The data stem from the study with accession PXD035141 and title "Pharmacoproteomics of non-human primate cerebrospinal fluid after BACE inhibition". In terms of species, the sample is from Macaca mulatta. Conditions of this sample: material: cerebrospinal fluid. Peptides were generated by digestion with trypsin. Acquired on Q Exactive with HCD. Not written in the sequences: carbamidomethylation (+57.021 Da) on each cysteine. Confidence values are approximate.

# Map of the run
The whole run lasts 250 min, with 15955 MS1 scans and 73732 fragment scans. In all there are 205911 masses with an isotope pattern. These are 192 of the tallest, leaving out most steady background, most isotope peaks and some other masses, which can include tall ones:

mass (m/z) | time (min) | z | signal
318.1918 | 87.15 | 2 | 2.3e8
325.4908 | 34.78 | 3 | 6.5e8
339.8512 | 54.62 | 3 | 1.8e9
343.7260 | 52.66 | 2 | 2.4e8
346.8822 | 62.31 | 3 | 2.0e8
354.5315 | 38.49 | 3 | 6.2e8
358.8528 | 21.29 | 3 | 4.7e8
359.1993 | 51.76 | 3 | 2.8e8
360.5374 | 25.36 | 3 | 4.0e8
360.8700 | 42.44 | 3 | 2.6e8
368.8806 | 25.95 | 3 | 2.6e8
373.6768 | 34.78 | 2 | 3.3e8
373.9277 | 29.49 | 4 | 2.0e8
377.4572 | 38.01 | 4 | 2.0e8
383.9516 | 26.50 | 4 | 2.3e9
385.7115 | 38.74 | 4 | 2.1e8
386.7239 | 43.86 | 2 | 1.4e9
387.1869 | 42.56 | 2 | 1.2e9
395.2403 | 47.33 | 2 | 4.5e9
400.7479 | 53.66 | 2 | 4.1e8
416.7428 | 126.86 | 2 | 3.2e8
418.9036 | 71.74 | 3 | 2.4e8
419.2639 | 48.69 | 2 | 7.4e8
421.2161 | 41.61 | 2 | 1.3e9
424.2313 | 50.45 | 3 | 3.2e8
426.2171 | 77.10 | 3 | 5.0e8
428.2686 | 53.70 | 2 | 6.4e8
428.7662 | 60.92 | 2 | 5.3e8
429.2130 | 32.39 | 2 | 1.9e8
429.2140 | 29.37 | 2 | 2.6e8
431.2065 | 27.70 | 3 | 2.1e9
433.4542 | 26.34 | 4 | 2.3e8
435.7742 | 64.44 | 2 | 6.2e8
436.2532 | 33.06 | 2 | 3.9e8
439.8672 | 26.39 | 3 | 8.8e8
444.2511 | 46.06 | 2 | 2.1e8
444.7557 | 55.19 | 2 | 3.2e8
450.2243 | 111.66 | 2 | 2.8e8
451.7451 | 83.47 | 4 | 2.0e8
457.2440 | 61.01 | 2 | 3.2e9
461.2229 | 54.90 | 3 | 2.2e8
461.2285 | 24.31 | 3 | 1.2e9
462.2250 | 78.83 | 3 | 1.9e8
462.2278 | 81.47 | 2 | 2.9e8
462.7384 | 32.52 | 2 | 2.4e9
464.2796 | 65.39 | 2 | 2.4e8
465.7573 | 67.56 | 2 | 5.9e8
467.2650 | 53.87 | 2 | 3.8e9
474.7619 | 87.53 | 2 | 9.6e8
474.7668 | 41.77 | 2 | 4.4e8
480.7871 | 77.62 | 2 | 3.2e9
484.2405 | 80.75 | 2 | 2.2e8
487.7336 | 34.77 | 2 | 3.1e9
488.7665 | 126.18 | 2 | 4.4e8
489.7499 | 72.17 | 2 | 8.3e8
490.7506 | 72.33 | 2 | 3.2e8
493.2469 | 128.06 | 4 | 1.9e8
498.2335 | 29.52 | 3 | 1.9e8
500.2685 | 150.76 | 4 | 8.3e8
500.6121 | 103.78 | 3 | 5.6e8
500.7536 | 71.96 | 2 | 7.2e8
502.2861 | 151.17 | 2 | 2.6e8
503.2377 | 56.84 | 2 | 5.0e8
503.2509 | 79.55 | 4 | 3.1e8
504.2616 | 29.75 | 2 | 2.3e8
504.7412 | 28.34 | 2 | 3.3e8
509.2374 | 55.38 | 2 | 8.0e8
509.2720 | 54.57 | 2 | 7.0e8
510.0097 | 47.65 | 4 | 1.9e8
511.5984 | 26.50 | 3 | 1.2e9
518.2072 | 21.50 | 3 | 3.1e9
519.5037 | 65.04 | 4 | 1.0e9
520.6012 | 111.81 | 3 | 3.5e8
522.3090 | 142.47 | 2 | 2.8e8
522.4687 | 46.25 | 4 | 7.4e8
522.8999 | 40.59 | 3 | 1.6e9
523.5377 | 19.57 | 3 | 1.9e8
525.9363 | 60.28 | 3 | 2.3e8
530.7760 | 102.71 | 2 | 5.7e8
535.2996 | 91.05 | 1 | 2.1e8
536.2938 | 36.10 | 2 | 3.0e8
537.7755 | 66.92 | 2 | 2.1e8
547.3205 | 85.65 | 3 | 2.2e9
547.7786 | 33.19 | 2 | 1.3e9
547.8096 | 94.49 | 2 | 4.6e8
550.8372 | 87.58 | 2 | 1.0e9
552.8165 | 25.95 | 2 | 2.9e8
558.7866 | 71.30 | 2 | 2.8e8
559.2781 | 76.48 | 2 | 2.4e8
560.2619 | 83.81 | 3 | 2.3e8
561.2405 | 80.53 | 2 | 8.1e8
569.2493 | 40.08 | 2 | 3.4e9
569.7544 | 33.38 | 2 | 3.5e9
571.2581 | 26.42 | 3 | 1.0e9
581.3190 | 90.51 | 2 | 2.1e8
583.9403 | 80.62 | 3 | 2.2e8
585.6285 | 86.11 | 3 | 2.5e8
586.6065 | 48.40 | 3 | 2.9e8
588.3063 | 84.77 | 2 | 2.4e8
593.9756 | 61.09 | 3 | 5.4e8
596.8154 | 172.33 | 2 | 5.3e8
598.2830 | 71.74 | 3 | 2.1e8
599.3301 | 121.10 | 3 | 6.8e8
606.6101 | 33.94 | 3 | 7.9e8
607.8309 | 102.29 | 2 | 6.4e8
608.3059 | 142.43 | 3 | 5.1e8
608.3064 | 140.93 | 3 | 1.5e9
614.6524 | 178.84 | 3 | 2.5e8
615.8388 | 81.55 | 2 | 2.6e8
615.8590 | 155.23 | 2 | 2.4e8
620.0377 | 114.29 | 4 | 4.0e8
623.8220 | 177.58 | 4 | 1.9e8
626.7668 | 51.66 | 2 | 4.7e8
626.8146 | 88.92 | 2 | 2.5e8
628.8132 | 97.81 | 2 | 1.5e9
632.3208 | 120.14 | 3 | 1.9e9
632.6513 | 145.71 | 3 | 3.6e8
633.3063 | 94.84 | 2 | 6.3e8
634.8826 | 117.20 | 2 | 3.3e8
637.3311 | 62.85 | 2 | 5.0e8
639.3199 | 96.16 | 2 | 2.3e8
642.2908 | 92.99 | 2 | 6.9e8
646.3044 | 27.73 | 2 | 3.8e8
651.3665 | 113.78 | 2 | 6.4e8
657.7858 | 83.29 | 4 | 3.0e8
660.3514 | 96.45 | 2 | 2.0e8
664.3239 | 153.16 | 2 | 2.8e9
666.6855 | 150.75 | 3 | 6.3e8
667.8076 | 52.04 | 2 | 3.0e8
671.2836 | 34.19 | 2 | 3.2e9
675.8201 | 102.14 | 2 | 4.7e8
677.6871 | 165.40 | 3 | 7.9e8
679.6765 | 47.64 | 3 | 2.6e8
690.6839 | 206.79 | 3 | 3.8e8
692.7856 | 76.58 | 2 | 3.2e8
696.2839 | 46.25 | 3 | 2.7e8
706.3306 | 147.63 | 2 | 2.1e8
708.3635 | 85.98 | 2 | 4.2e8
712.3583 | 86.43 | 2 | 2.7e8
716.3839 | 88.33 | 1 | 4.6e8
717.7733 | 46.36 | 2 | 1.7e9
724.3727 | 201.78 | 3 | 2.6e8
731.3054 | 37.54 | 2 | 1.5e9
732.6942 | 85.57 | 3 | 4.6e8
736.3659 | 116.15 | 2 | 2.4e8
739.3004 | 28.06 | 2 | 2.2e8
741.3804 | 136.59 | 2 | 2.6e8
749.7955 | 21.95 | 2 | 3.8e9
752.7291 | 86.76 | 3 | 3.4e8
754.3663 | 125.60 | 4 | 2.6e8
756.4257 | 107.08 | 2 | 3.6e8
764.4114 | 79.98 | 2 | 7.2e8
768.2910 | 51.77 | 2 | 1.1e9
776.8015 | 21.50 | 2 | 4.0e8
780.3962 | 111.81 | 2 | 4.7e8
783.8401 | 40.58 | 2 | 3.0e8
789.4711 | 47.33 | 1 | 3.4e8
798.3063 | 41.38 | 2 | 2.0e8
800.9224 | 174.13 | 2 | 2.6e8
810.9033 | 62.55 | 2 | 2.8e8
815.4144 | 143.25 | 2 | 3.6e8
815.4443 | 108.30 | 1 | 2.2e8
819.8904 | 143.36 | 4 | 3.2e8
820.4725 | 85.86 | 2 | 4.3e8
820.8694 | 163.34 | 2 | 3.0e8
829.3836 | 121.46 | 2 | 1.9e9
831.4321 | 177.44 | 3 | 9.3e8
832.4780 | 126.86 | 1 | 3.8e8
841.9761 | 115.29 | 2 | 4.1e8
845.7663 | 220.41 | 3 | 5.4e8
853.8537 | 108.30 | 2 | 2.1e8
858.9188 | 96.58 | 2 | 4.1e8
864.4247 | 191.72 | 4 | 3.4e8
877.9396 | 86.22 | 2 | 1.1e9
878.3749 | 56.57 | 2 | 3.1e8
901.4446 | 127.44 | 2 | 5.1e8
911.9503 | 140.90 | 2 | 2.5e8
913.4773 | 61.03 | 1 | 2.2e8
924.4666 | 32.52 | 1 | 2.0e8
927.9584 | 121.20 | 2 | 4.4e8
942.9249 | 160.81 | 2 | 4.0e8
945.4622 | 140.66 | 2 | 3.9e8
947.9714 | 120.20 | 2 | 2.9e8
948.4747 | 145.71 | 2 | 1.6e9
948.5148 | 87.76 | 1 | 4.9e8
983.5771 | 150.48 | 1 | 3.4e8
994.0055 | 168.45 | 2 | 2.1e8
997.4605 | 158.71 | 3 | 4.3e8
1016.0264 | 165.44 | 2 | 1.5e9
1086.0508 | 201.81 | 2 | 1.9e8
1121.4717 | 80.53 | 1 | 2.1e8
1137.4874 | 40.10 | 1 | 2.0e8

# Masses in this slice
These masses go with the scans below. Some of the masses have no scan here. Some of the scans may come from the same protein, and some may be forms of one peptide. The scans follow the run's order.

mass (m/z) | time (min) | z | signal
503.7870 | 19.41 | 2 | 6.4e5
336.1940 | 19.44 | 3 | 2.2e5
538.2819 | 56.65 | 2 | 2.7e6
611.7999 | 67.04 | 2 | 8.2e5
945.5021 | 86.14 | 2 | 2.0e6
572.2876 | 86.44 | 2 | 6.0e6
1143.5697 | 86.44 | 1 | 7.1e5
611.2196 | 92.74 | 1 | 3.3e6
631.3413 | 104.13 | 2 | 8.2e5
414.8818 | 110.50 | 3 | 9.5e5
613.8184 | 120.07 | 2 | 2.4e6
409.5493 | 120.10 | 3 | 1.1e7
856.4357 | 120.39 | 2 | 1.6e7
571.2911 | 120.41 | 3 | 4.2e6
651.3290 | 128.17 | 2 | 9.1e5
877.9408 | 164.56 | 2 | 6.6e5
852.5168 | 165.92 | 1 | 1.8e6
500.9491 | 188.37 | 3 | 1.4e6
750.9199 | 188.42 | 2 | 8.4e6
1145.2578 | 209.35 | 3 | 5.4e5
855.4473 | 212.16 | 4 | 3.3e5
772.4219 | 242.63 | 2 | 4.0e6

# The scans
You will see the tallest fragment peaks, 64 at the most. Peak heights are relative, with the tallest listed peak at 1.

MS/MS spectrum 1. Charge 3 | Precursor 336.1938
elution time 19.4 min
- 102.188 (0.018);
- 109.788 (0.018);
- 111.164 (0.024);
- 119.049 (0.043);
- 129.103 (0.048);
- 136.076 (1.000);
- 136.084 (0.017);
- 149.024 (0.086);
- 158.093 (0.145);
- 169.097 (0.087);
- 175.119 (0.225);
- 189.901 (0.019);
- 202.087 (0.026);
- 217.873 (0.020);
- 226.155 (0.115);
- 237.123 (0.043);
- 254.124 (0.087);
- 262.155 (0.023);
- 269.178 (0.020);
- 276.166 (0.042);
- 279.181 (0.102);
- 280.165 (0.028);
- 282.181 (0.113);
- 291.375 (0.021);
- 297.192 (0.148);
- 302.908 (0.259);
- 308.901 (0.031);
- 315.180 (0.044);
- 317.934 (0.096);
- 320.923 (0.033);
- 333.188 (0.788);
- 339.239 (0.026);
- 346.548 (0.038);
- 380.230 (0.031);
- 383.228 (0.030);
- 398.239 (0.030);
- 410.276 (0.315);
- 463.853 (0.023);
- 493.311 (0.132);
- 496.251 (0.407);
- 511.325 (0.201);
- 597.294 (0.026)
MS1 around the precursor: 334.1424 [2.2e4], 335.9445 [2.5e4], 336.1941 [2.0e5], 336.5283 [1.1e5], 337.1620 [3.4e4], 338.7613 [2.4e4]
Interpreted peaks:
* 175.119 = y1
* 276.166 = y2
* 333.188 = y3
* 496.251 = y4
* 597.294 = y5
* 226.155 = b2
* 297.192 = b3
* 410.276 = b4
* 511.325 = b5
* 158.093 = y1-17
* 315.180 = y3-18
* 279.181 = b3-18
* 280.165 = b3-17
* 493.311 = b5-18
* 169.097 = internal-PA
* 282.181 = internal-PAI
* 383.228 = internal-PAIT
* 136.076 = imm Y
Proposed peptides:
1) KPAITYGTR | 99%
Source protein: Carnosine dipeptidase 1 (CNDP1, A0A1D5RC16)

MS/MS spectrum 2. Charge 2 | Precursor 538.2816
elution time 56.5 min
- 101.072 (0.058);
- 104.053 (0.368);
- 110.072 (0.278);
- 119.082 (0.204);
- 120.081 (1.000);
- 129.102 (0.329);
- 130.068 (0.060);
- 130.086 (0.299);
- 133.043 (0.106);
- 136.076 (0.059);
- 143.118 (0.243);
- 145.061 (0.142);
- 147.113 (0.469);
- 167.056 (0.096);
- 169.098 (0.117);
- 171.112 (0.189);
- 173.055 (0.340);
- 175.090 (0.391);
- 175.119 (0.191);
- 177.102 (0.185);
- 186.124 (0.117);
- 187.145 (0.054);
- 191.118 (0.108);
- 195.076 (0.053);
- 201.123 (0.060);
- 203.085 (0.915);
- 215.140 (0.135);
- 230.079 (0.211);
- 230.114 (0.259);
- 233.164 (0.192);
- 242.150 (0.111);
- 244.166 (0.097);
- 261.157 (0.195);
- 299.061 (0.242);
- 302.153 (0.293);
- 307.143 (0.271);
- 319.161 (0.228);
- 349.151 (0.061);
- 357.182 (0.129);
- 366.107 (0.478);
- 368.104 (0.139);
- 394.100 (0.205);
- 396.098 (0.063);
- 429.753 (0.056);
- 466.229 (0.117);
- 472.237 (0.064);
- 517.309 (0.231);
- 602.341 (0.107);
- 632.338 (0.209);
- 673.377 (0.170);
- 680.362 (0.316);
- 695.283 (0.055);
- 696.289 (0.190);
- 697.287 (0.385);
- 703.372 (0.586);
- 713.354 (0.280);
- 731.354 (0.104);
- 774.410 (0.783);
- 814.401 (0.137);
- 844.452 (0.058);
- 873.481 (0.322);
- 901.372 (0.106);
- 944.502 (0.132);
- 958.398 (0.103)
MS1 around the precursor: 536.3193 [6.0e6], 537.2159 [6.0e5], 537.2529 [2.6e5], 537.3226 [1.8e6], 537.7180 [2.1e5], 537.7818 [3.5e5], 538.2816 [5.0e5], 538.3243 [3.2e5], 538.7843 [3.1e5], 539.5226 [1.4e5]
Interpreted peaks:
* 175.119 = y1
* 517.309 = y4
* 632.338 = y5
* 703.372 = y6
* 774.410 = y7
* 873.481 = y8
* 203.085 = b2
* 302.153 = b3
* 175.090 = a2
* 242.150 = internal-AVA
* 101.072 = imm Q
* 104.053 = imm M
Proposed peptides:
1) MAVAADTLQR | 99%
Source protein: Carnosine dipeptidase 1 (CNDP1, A0A1D5RC16)

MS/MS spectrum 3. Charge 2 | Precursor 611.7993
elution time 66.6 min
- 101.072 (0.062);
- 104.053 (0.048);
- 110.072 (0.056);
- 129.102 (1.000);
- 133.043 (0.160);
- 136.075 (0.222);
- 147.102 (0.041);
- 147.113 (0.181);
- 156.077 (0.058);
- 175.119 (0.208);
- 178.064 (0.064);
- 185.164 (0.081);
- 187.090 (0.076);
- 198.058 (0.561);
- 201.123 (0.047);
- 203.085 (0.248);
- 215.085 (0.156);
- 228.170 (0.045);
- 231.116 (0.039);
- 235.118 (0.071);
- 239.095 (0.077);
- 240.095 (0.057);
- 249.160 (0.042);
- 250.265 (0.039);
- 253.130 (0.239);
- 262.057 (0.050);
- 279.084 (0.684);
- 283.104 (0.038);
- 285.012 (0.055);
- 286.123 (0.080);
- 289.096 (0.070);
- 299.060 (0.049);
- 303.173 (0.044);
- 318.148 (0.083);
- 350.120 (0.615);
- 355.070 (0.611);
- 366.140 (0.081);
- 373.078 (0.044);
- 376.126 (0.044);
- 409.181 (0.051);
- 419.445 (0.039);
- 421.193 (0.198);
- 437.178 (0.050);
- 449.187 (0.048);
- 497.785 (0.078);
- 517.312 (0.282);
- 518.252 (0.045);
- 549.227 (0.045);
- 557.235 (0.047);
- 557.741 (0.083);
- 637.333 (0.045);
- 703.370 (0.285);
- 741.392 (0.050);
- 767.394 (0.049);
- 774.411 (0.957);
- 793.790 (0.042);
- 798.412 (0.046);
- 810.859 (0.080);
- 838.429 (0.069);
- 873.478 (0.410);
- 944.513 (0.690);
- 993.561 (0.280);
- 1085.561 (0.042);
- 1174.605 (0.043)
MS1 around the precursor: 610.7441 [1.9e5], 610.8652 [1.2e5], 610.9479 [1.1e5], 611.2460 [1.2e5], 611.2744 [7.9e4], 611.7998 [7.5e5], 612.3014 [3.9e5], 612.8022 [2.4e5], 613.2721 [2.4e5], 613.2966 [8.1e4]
Against scan 2, this peptide measures about 147.04 Da heavier. Shared peaks include scan 2's y1, y4, y6, y7 and y8. Moved by the same mass: scan 2's b2 to 350.120 (b3 here), b3 to 449.187 (b4 here).
Interpreted peaks:
* 175.119 = y1
* 303.173 = y2
* 517.312 = y4
* 703.370 = y6
* 774.411 = y7
* 873.478 = y8
* 944.513 = y9
* 279.084 = b2
* 350.120 = b3
* 449.187 = b4
* 215.085 = b2-64
* 286.123 = b3-64
* 421.193 = a4
* 318.148 = internal-M(ox)AV
* 101.072 = imm Q
* 104.053 = imm M
Proposed peptides:
1) MM(ox)AVAADTLQR | 70%
2) M(ox)MAVAADTLQR | 25%
Positional isomers that this scan does not fully resolve.
Source protein: Carnosine dipeptidase 1 (CNDP1, A0A1D5RC16)

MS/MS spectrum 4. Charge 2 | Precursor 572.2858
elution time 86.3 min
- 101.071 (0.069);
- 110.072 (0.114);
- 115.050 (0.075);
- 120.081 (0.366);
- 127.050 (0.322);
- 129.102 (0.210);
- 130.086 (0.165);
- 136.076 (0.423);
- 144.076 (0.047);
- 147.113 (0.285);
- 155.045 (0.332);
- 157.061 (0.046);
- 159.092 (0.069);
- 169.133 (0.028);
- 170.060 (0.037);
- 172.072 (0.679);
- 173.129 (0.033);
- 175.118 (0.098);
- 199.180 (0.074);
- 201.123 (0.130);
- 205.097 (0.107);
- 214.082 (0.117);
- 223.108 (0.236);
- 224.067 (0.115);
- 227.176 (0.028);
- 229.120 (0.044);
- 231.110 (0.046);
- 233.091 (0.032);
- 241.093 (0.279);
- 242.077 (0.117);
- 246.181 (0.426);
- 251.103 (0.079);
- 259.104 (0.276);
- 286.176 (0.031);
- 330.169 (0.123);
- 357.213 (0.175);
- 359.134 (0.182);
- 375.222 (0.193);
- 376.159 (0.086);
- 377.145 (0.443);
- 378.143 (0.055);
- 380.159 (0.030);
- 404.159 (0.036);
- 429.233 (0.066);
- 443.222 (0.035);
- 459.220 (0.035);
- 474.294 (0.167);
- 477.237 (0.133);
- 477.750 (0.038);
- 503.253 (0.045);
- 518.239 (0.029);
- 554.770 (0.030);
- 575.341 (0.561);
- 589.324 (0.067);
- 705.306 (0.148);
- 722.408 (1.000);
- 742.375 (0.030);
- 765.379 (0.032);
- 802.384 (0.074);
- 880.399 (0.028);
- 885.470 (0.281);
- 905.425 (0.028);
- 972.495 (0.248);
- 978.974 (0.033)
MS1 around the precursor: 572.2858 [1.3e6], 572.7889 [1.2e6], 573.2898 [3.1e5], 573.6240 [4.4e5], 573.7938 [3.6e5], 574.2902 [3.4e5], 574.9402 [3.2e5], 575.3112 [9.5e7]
Interpreted peaks:
* 147.113 = y1
* 246.181 = y2
* 375.222 = y3
* 474.294 = y4
* 575.341 = y5
* 722.408 = y6
* 885.470 = y7
* 972.495 = y8
* 172.072 = b2
* 259.104 = b3
* 129.102 = y1-18
* 130.086 = y1-17
* 357.213 = y3-18
* 477.750 = y8-18^2+
* 155.045 = b2-17
* 241.093 = b3-18
* 242.077 = b3-17
* 404.159 = b4-18
* 144.076 = a2
* 231.110 = a3
* 173.129 = internal-TV-28
* 201.123 = internal-TV
* 223.108 = internal-SY-28
* 229.120 = internal-VE
* 233.091 = internal-SY-18
* 251.103 = internal-SY
* 429.233 = internal-TVEV
* 477.237 = internal-FTVE
* 120.081 = imm F
* 136.076 = imm Y
Proposed peptides:
1) GNSYFTVEVK | 99%
Source protein: Carnosine dipeptidase 1 (CNDP1, A0A1D5RC16)

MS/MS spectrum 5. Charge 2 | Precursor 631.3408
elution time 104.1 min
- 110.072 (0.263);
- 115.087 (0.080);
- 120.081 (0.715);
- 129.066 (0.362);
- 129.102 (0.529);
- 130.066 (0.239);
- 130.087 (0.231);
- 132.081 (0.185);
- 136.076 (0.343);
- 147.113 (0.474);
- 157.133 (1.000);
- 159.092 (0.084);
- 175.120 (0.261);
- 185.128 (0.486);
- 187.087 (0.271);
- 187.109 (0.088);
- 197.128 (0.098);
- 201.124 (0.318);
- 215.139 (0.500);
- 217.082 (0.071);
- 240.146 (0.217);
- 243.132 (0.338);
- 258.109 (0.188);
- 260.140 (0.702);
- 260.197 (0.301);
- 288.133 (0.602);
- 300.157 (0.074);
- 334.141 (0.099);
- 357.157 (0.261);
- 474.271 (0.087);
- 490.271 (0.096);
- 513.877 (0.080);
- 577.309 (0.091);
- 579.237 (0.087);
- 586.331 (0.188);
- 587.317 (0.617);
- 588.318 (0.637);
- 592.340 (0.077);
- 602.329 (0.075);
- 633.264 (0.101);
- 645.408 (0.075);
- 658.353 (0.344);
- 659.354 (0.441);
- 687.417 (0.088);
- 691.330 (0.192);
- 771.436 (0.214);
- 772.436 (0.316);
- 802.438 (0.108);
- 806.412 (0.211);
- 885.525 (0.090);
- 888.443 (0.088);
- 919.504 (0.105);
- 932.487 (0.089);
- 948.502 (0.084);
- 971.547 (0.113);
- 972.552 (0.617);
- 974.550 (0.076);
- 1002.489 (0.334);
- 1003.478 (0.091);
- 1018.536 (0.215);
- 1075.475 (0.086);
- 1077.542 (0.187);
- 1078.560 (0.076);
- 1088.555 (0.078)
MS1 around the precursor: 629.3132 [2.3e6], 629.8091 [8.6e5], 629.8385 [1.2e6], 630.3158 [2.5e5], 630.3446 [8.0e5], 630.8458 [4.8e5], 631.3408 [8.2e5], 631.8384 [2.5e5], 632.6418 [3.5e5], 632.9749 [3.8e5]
Interpreted peaks:
* 147.113 = y1
* 260.197 = y2
* 948.502 = y8
* 1077.542 = y9
* 185.128 = b2
* 579.237 = b5
* 888.443 = b8
* 1002.489 = b9
* 129.102 = y1-18
* 130.087 = y1-17
* 802.438 = y7-18
* 587.317 = y10-17^2+
* 157.133 = a2
Proposed peptides:
1) ALEQDLPVNIK + a sodium ion in place of a proton (+21.982 Da) (site open) | 90%
Source protein: Carnosine dipeptidase 1 (CNDP1, A0A1D5RC16)

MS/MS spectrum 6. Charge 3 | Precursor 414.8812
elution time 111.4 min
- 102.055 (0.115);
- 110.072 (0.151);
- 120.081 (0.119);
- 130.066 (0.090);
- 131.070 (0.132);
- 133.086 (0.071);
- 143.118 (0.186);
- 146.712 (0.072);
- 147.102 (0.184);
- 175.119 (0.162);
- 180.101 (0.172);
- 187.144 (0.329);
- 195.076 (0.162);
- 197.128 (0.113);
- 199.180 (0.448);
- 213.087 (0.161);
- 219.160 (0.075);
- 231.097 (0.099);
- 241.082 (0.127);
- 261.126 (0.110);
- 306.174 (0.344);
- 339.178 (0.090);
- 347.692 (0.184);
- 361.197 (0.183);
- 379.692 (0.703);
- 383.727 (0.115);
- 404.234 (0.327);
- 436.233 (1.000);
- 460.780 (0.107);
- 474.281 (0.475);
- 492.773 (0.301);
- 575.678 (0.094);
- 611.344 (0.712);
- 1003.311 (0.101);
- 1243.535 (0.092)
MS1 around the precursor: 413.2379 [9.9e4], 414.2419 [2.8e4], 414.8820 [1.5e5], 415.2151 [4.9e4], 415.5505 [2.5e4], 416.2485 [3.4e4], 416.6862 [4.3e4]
Interpreted peaks:
* 175.119 = y1
* 361.197 = y2
* 474.281 = y3
* 611.344 = y4
* 306.174 = y4^2+
* 379.692 = y5^2+
* 436.233 = y6^2+
* 492.773 = y7^2+
* 347.692 = y5-64^2+
* 404.234 = y6-64^2+
* 460.780 = y7-64^2+
* 241.082 = b2-18
* 102.055 = a1
* 231.097 = a2
* 261.126 = internal-LM(ox)
* 110.072 = imm H
Proposed peptides:
1) EEILM(ox)HLWR | 99%
Source protein: Carnosine dipeptidase 1 (CNDP1, A0A1D5RC16)

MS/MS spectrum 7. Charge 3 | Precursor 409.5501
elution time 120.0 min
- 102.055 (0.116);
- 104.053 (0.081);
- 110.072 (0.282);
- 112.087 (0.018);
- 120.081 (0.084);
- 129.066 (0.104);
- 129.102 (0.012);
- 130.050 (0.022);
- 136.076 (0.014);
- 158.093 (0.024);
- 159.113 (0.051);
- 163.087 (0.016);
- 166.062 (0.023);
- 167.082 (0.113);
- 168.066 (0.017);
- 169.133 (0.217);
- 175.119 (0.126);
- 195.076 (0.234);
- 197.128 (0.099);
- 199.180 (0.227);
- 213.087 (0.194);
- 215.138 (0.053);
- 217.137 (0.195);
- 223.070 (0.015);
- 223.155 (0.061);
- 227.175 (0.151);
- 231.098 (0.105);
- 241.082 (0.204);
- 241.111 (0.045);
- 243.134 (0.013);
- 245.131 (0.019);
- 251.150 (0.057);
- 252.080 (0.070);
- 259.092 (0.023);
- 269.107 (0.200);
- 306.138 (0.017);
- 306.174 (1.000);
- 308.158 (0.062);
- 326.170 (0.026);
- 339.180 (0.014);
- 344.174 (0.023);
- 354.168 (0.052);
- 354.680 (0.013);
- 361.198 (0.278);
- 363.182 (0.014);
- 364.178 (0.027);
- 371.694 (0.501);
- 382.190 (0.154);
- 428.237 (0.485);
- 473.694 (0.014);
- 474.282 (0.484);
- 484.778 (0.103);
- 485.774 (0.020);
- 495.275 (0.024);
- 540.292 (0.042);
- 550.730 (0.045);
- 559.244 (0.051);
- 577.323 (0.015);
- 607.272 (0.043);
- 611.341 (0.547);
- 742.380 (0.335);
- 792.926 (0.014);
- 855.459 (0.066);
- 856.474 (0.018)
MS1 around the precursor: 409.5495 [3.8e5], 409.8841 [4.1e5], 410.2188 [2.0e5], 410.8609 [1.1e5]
Relative to scan 6, the neutral mass is about 15.99 Da lighter. Recurring here: scan 6's y1, y2, y3, y4 and y4^2+. Moved by the same mass, divided by the ion's charge: scan 6's y5^2+ to 371.694, y6^2+ to 428.237, y7^2+ to 484.778.
Interpreted peaks:
* 175.119 = y1
* 361.198 = y2
* 474.282 = y3
* 611.341 = y4
* 306.174 = y4^2+
* 742.380 = y5
* 371.694 = y5^2+
* 855.459 = y6
* 428.237 = y6^2+
* 484.778 = y7^2+
* 259.092 = b2
* 158.093 = y1-17
* 344.174 = y2-17
* 363.182 = y5-17^2+
* 540.292 = y8-18^2+
* 241.082 = b2-18
* 354.168 = b3-18
* 102.055 = a1
* 231.098 = a2
* 199.180 = internal-IL-28
* 215.138 = internal-EI-28
* 217.137 = internal-LM-28
* 223.155 = internal-HL-28
* 227.175 = internal-IL
* 241.111 = internal-MH-28
* 243.134 = internal-EI
* 245.131 = internal-LM
* 251.150 = internal-HL
* 269.107 = internal-MH
* 382.190 = internal-LMH
* 495.275 = internal-ILMH
* 104.053 = imm M
* 110.072 = imm H
* 112.087 = imm R-17
Proposed peptides:
1) EEILMHLWR | 99%
Source protein: Carnosine dipeptidase 1 (CNDP1, A0A1D5RC16)

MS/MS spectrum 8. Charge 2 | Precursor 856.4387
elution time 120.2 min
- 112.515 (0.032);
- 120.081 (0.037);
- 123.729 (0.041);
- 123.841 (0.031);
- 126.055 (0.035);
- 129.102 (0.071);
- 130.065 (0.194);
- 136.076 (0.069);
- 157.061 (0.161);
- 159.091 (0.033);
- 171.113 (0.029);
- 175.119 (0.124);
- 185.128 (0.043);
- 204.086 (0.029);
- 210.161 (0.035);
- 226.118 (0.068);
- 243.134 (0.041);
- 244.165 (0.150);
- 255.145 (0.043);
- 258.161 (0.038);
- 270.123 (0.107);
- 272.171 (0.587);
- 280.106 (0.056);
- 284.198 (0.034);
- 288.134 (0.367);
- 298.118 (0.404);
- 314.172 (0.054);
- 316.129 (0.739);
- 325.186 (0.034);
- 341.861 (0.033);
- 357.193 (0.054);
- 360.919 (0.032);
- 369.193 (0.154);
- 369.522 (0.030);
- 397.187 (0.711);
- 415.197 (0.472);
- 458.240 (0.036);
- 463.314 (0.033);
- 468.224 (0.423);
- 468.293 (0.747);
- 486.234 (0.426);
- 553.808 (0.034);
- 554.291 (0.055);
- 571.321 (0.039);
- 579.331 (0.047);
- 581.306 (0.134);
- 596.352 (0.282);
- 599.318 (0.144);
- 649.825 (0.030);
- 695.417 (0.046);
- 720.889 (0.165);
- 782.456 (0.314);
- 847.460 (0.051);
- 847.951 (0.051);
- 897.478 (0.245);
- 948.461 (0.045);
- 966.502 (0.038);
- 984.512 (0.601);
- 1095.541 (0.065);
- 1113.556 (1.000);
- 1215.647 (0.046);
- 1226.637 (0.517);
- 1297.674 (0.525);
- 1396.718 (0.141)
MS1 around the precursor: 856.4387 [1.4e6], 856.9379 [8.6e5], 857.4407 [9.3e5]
Interpreted peaks:
* 175.119 = y1
* 272.171 = y2
* 468.293 = y4
* 596.352 = y5
* 695.417 = y6
* 782.456 = y7
* 897.478 = y8
* 984.512 = y9
* 1113.556 = y10
* 1226.637 = y11
* 1297.674 = y12
* 316.129 = b2
* 415.197 = b3
* 486.234 = b4
* 599.318 = b5
* 255.145 = y2-17
* 579.331 = y5-17
* 966.502 = y9-18
* 1095.541 = y10-18
* 298.118 = b2-18
* 397.187 = b3-18
* 468.224 = b4-18
* 581.306 = b5-18
* 288.134 = a2
* 458.240 = a4
* 571.321 = a5
* 171.113 = internal-VA
* 185.128 = internal-AI
* 226.118 = internal-QP
* 243.134 = internal-IE
* 284.198 = internal-VAI
* 314.172 = internal-AIE
* 325.186 = internal-VQP
* 357.193 = internal-WVA
* 159.091 = imm W
Proposed peptides:
1) EWVAIESDSVQPVPR | 99%
Source protein: Carnosine dipeptidase 1 (CNDP1, A0A1D5RC16)

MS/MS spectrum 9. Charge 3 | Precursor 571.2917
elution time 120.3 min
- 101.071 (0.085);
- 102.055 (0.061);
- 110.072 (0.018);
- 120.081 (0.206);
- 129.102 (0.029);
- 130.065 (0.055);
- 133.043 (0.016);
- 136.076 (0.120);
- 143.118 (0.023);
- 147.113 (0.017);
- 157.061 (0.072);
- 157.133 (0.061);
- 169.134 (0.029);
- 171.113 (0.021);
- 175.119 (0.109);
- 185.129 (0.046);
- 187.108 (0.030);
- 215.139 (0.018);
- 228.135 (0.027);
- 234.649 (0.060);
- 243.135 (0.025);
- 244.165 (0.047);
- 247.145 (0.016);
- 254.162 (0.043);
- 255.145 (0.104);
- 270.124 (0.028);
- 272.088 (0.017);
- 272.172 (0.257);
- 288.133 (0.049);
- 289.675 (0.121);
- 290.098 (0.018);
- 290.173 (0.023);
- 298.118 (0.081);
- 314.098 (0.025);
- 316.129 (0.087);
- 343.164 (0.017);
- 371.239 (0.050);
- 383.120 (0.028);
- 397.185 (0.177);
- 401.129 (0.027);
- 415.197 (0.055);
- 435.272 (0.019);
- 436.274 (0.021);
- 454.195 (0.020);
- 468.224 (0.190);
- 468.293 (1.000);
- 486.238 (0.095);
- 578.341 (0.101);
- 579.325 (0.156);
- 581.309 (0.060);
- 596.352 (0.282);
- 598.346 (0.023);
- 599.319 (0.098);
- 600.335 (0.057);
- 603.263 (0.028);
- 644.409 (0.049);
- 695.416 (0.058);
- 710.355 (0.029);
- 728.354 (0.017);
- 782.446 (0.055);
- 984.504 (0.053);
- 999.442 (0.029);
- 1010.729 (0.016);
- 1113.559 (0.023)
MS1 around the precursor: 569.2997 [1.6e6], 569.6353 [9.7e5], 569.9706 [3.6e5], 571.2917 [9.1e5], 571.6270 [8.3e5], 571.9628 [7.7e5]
Same neutral mass as scan 8, in a different charge state and at about the same time. Recurring here: that scan's y1, y2, y4, y5, y6, y7, y9 and y10.
Interpreted peaks:
* 175.119 = y1
* 272.172 = y2
* 371.239 = y3
* 468.293 = y4
* 234.649 = y4^2+
* 596.352 = y5
* 695.416 = y6
* 782.446 = y7
* 984.504 = y9
* 1113.559 = y10
* 316.129 = b2
* 415.197 = b3
* 486.238 = b4
* 599.319 = b5
* 728.354 = b6
* 254.162 = y2-18
* 255.145 = y2-17
* 579.325 = y5-17
* 298.118 = b2-18
* 397.185 = b3-18
* 468.224 = b4-18
* 581.309 = b5-18
* 710.355 = b6-18
* 999.442 = b9-18
* 102.055 = a1
* 288.133 = a2
* 143.118 = internal-VA-28
* 157.133 = internal-AI-28
* 171.113 = internal-VA
* 185.129 = internal-AI
* 187.108 = internal-SV
* 215.139 = internal-IE-28
* 228.135 = internal-VQ
* 243.135 = internal-IE
* 272.088 = internal-SDS-18
* 290.098 = internal-SDS
* 101.071 = imm Q
Proposed peptides:
1) EWVAIESDSVQPVPR | 99%
Source protein: Carnosine dipeptidase 1 (CNDP1, A0A1D5RC16)

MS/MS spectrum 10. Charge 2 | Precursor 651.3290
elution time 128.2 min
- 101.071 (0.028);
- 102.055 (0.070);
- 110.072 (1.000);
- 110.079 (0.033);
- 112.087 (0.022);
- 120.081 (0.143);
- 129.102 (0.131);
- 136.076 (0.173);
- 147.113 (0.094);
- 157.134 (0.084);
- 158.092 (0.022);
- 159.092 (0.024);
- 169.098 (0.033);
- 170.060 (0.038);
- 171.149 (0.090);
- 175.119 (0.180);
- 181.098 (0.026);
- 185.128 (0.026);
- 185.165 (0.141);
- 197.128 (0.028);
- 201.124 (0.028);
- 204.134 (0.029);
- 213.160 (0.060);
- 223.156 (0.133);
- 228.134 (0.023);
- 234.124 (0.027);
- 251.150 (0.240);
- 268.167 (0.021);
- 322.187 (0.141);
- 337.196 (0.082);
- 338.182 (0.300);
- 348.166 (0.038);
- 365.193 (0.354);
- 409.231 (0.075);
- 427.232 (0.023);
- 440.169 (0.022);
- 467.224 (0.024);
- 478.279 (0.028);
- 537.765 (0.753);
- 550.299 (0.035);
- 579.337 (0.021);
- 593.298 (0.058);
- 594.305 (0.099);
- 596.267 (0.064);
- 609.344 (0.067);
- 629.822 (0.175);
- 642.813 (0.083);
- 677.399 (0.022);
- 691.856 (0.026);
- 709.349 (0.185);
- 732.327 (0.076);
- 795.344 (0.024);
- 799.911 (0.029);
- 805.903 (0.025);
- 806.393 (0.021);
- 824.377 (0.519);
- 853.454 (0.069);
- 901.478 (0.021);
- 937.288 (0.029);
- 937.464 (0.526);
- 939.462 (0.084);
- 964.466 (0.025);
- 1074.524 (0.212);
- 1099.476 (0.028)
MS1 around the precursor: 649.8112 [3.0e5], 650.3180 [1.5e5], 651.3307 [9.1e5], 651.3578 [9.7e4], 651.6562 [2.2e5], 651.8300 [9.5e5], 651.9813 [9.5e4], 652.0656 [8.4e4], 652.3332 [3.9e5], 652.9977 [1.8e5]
Interpreted peaks:
* 175.119 = y1
* 338.182 = y2
* 467.224 = y3
* 596.267 = y4
* 709.349 = y5
* 824.377 = y6
* 937.464 = y7
* 1074.524 = y8
* 537.765 = y8^2+
* 594.305 = y9^2+
* 228.134 = b2
* 365.193 = b3
* 478.279 = b4
* 593.298 = b5
* 964.466 = b8
* 158.092 = y1-17
* 337.196 = a3
* 642.813 = precursor-17^2+
* 223.156 = internal-IH-28
* 251.150 = internal-IH
* 102.055 = imm E
* 110.072 = imm H
* 112.087 = imm R-17
* 136.076 = imm Y
Proposed peptides:
1) (carb)-AIHLDLEEYR | 85%
2) something unlisted | 15%
Source protein: Carnosine dipeptidase 1 (CNDP1, A0A1D5RC16)

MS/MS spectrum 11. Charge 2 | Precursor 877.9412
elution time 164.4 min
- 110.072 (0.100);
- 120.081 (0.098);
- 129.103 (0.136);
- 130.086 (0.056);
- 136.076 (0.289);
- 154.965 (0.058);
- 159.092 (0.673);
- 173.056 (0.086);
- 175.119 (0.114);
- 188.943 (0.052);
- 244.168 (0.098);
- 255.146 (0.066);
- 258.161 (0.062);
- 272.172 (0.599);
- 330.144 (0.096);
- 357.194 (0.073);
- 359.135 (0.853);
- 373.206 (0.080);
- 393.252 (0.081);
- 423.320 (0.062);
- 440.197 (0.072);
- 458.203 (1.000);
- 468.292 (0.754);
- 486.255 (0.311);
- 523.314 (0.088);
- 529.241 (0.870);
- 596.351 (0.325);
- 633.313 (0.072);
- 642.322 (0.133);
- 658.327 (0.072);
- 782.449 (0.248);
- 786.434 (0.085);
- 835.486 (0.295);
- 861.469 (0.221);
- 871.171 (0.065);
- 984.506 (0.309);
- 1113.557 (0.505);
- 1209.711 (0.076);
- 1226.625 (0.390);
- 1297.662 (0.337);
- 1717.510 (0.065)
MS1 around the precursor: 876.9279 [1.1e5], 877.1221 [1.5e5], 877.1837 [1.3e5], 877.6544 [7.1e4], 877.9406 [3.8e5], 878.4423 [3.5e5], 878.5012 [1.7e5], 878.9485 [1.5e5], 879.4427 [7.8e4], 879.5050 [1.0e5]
Against scan 8, the neutral mass is about 43.00 Da heavier. Recurring here: that scan's y2, y4, y5, y7, y9, y10, y11 and y12. Shifted by that mass: that scan's b2 to 359.135, b3 to 458.203, b4 to 529.241, b5 to 642.322.
Interpreted peaks:
* 175.119 = y1
* 272.172 = y2
* 468.292 = y4
* 596.351 = y5
* 782.449 = y7
* 984.506 = y9
* 1113.557 = y10
* 1226.625 = y11
* 1297.662 = y12
* 173.056 = b1
* 359.135 = b2
* 458.203 = b3
* 529.241 = b4
* 642.322 = b5
* 255.146 = y2-17
* 440.197 = b3-18
* 357.194 = internal-WVA
* 159.092 = imm W
Proposed peptides:
1) (carb)-EWVAIESDSVQPVPR | 90%
Source protein: Carnosine dipeptidase 1 (CNDP1, A0A1D5RC16)

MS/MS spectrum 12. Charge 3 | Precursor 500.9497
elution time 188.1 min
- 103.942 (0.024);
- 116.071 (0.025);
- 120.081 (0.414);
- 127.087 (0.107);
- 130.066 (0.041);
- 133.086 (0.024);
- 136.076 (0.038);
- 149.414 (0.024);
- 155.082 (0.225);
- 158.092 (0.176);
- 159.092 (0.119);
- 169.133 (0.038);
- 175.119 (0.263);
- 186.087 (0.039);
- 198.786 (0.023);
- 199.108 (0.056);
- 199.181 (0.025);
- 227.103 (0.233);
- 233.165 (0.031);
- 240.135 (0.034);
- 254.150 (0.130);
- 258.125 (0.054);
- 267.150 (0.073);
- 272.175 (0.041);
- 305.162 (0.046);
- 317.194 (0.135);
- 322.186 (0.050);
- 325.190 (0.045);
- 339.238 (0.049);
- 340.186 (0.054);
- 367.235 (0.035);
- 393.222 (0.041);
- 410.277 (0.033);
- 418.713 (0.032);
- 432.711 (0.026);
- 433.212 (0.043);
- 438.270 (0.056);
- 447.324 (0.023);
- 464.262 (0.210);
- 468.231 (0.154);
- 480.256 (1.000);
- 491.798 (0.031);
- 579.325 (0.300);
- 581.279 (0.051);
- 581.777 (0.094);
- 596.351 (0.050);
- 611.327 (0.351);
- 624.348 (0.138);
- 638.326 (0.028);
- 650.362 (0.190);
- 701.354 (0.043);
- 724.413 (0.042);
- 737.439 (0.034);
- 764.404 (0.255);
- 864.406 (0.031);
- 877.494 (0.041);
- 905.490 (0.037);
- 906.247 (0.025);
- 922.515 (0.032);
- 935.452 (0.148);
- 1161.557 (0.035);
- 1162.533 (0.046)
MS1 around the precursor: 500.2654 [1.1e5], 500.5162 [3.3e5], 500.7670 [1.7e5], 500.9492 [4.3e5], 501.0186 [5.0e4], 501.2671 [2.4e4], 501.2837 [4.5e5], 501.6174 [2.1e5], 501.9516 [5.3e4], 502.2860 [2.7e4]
Interpreted peaks:
* 175.119 = y1
* 322.186 = y2
* 393.222 = y3
* 480.256 = y4
* 579.325 = y5
* 650.362 = y6
* 764.404 = y7
* 877.494 = y8
* 155.082 = b2
* 254.150 = b3
* 367.235 = b4
* 438.270 = b5
* 624.348 = b6
* 737.439 = b7
* 922.515 = b9
* 158.092 = y1-17
* 305.162 = y2-17
* 905.490 = b9-17
* 127.087 = a2
* 339.238 = a4
* 410.277 = a5
* 186.087 = internal-NA
* 258.125 = internal-AW
* 120.081 = imm F
* 159.092 = imm W
Proposed peptides:
1) GPVLAWINAVSAFR | 99%
Source protein: Carnosine dipeptidase 1 (CNDP1, A0A1D5RC16)

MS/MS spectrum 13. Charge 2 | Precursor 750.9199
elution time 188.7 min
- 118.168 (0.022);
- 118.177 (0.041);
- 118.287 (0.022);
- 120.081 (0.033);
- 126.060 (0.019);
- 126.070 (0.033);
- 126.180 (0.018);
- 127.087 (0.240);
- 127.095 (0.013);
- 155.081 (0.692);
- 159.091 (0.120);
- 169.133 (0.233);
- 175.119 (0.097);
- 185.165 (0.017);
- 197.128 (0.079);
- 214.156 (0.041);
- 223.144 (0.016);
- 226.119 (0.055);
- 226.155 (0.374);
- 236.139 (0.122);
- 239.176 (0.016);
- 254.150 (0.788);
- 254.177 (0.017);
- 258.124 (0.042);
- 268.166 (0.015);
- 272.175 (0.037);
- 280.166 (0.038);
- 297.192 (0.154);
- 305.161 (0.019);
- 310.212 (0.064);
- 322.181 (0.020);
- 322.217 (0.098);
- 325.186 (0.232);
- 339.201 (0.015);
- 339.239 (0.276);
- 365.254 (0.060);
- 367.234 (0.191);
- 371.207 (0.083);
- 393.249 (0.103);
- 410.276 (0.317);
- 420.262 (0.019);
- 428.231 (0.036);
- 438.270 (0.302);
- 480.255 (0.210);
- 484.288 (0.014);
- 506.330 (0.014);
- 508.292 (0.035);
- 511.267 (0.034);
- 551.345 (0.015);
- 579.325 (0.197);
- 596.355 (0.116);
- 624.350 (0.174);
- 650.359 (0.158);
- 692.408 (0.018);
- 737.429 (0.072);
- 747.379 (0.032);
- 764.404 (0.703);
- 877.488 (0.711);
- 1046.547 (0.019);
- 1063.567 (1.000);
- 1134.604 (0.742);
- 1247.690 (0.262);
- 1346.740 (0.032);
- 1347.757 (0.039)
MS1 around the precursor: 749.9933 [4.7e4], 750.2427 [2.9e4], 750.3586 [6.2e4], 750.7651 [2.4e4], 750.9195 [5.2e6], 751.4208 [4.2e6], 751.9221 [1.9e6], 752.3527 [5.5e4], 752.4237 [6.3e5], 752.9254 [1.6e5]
Same neutral mass as scan 12, at another charge. Shared peaks include scan 12's b6, b7, y1, y4, y5, y6, y7 and y8.
Interpreted peaks:
* 175.119 = y1
* 480.255 = y4
* 579.325 = y5
* 650.359 = y6
* 764.404 = y7
* 877.488 = y8
* 1063.567 = y9
* 1134.604 = y10
* 1247.690 = y11
* 155.081 = b2
* 254.150 = b3
* 367.234 = b4
* 438.270 = b5
* 624.350 = b6
* 737.429 = b7
* 305.161 = y2-17
* 747.379 = y7-17
* 1046.547 = y9-17
* 236.139 = b3-18
* 420.262 = b5-18
* 127.087 = a2
* 226.155 = a3
* 339.239 = a4
* 410.276 = a5
* 596.355 = a6
* 169.133 = internal-PV-28
* 197.128 = internal-PV
* 258.124 = internal-AW
* 310.212 = internal-PVL
* 371.207 = internal-LAW
* 484.288 = internal-LAWI
* 120.081 = imm F
* 159.091 = imm W
Proposed peptides:
1) GPVLAWINAVSAFR | 99%
Source protein: Carnosine dipeptidase 1 (CNDP1, A0A1D5RC16)

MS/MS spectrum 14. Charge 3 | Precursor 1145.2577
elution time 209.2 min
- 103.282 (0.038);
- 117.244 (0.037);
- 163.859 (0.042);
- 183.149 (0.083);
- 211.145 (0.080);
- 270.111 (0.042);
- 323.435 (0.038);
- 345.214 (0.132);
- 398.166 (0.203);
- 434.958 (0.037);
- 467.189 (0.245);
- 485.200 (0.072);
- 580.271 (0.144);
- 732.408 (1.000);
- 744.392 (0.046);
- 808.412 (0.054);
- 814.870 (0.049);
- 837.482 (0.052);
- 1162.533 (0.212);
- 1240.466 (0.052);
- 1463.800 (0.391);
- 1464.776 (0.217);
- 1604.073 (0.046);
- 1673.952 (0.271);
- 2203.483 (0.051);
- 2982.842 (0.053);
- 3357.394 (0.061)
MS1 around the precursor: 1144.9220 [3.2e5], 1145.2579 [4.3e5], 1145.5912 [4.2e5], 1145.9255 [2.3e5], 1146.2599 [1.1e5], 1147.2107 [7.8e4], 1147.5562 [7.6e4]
Interpreted peaks:
* 345.214 = y3
* 744.392 = y7
* 1463.800 = y14
* 732.408 = y14^2+
* 1673.952 = y16
* 837.482 = y16^2+
* 1162.533 = b11
* 183.149 = internal-LP-28
* 211.145 = internal-LP
* 270.111 = internal-PDG
* 398.166 = internal-PDGQ
* 485.200 = internal-PDGQS
Proposed peptides:
1) VTSVDM(ox)GSQQLPDGQSLPIPPVILAELGNDPTK as its M+1 isotope | 60%
2) something unlisted | 40%
Source protein: Carnosine dipeptidase 1 (CNDP1, A0A1D5RC16), if the peptide is right

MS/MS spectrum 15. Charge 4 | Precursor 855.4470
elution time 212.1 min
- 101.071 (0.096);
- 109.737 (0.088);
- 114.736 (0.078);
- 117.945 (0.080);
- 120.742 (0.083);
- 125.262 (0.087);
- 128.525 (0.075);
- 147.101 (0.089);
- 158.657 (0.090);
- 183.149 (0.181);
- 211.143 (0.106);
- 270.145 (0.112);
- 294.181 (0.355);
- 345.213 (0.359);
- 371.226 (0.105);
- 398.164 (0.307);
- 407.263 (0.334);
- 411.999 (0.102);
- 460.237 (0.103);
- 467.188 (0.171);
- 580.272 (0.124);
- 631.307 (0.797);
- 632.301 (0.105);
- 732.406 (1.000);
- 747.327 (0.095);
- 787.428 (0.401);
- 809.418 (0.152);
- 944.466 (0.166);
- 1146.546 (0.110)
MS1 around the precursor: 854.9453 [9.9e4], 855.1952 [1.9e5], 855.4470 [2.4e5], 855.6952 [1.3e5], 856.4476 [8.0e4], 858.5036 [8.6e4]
Interpreted peaks:
* 345.213 = y3
* 460.237 = y4
* 631.307 = y6
* 944.466 = y9
* 732.406 = y14^2+
* 1146.546 = b11
* 270.145 = b3-18
* 183.149 = internal-LP-28
* 211.143 = internal-LP
* 294.181 = internal-PPV
* 398.164 = internal-PDGQ
* 407.263 = internal-IPPV
* 101.071 = imm Q
Proposed peptides:
1) VTSVDMGSQQLPDGQSLPIPPVILAELGNDPTK as its M+2 isotope | 60%
2) something unlisted | 40%
Source protein: Carnosine dipeptidase 1 (CNDP1, A0A1D5RC16), if the peptide is right

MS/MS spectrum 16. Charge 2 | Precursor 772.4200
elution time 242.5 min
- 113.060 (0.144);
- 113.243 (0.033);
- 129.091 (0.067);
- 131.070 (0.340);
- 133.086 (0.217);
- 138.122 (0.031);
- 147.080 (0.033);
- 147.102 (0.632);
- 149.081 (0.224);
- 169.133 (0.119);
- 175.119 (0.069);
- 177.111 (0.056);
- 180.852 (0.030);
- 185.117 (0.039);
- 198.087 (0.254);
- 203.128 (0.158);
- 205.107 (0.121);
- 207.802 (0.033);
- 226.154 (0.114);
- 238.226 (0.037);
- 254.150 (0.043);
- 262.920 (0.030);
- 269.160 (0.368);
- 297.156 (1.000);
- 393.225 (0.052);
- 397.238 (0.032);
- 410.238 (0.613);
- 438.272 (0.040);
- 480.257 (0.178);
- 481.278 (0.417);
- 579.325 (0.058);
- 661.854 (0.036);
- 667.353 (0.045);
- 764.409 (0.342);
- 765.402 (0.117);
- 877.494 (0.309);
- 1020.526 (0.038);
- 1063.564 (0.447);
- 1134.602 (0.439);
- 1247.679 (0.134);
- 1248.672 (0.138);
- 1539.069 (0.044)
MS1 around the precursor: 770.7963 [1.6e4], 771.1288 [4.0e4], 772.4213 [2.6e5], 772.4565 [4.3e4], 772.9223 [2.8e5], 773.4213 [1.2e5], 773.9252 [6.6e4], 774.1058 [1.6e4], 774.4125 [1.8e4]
Against scan 12, the neutral mass is about 43.00 Da heavier. The peaks in common include scan 12's y1, y3, y4, y5, y7 and y8. Moved by the same mass: that scan's b3 to 297.156, b4 to 410.238, b5 to 481.278, b6 to 667.353.
Interpreted peaks:
* 175.119 = y1
* 393.225 = y3
* 480.257 = y4
* 579.325 = y5
* 764.409 = y7
* 877.494 = y8
* 1063.564 = y9
* 1134.602 = y10
* 1247.679 = y11
* 198.087 = b2
* 297.156 = b3
* 410.238 = b4
* 481.278 = b5
* 667.353 = b6
* 269.160 = a3
* 1248.672 = y11 isotope
Proposed peptides:
1) (carb)-GPVLAWINAVSAFR | 90%
Source protein: Carnosine dipeptidase 1 (CNDP1, A0A1D5RC16)

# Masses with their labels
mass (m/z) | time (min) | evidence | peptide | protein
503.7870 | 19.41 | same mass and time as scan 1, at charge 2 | KPAITYGTR | CNDP1
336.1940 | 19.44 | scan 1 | KPAITYGTR | CNDP1
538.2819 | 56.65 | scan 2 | MAVAADTLQR | CNDP1
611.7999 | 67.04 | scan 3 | MM(ox)AVAADTLQR (site uncertain) | CNDP1
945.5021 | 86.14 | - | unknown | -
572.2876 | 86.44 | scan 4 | GNSYFTVEVK | CNDP1
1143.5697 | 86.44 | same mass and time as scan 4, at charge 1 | GNSYFTVEVK | CNDP1
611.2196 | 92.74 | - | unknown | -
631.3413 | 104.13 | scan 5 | ALEQDLPVNIK with a sodium ion in place of a proton (+21.982 Da); the site is not settled | CNDP1
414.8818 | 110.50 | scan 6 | EEILM(ox)HLWR | CNDP1
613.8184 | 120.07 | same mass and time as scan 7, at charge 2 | EEILMHLWR | CNDP1
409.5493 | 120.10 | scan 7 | EEILMHLWR | CNDP1
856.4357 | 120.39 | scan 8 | EWVAIESDSVQPVPR | CNDP1
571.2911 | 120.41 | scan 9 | EWVAIESDSVQPVPR | CNDP1
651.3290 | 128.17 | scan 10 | (carb)-AIHLDLEEYR | CNDP1
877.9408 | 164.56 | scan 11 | (carb)-EWVAIESDSVQPVPR | CNDP1
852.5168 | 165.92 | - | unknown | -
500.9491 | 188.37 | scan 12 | GPVLAWINAVSAFR | CNDP1
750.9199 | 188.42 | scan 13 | GPVLAWINAVSAFR | CNDP1
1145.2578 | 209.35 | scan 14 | VTSVDM(ox)GSQQLPDGQSLPIPPVILAELGNDPTK as its M+1 isotope (uncertain) | CNDP1, if the peptide is right
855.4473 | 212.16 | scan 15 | VTSVDMGSQQLPDGQSLPIPPVILAELGNDPTK as its M+2 isotope (uncertain) | CNDP1, if the peptide is right
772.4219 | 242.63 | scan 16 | (carb)-GPVLAWINAVSAFR | CNDP1

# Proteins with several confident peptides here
- Scans 1, 2, 3, 4, 5, 6, 7, 8, 9, 10, 11, 12, 13 and 16: 9 peptides of Carnosine dipeptidase 1 (CNDP1, A0A1D5RC16). These scans cover residues 60-74, 82-92, 173-197, 241-259, 317-326 and 340-348 of its 512 residues. Scans 14 and 15 may belong here too.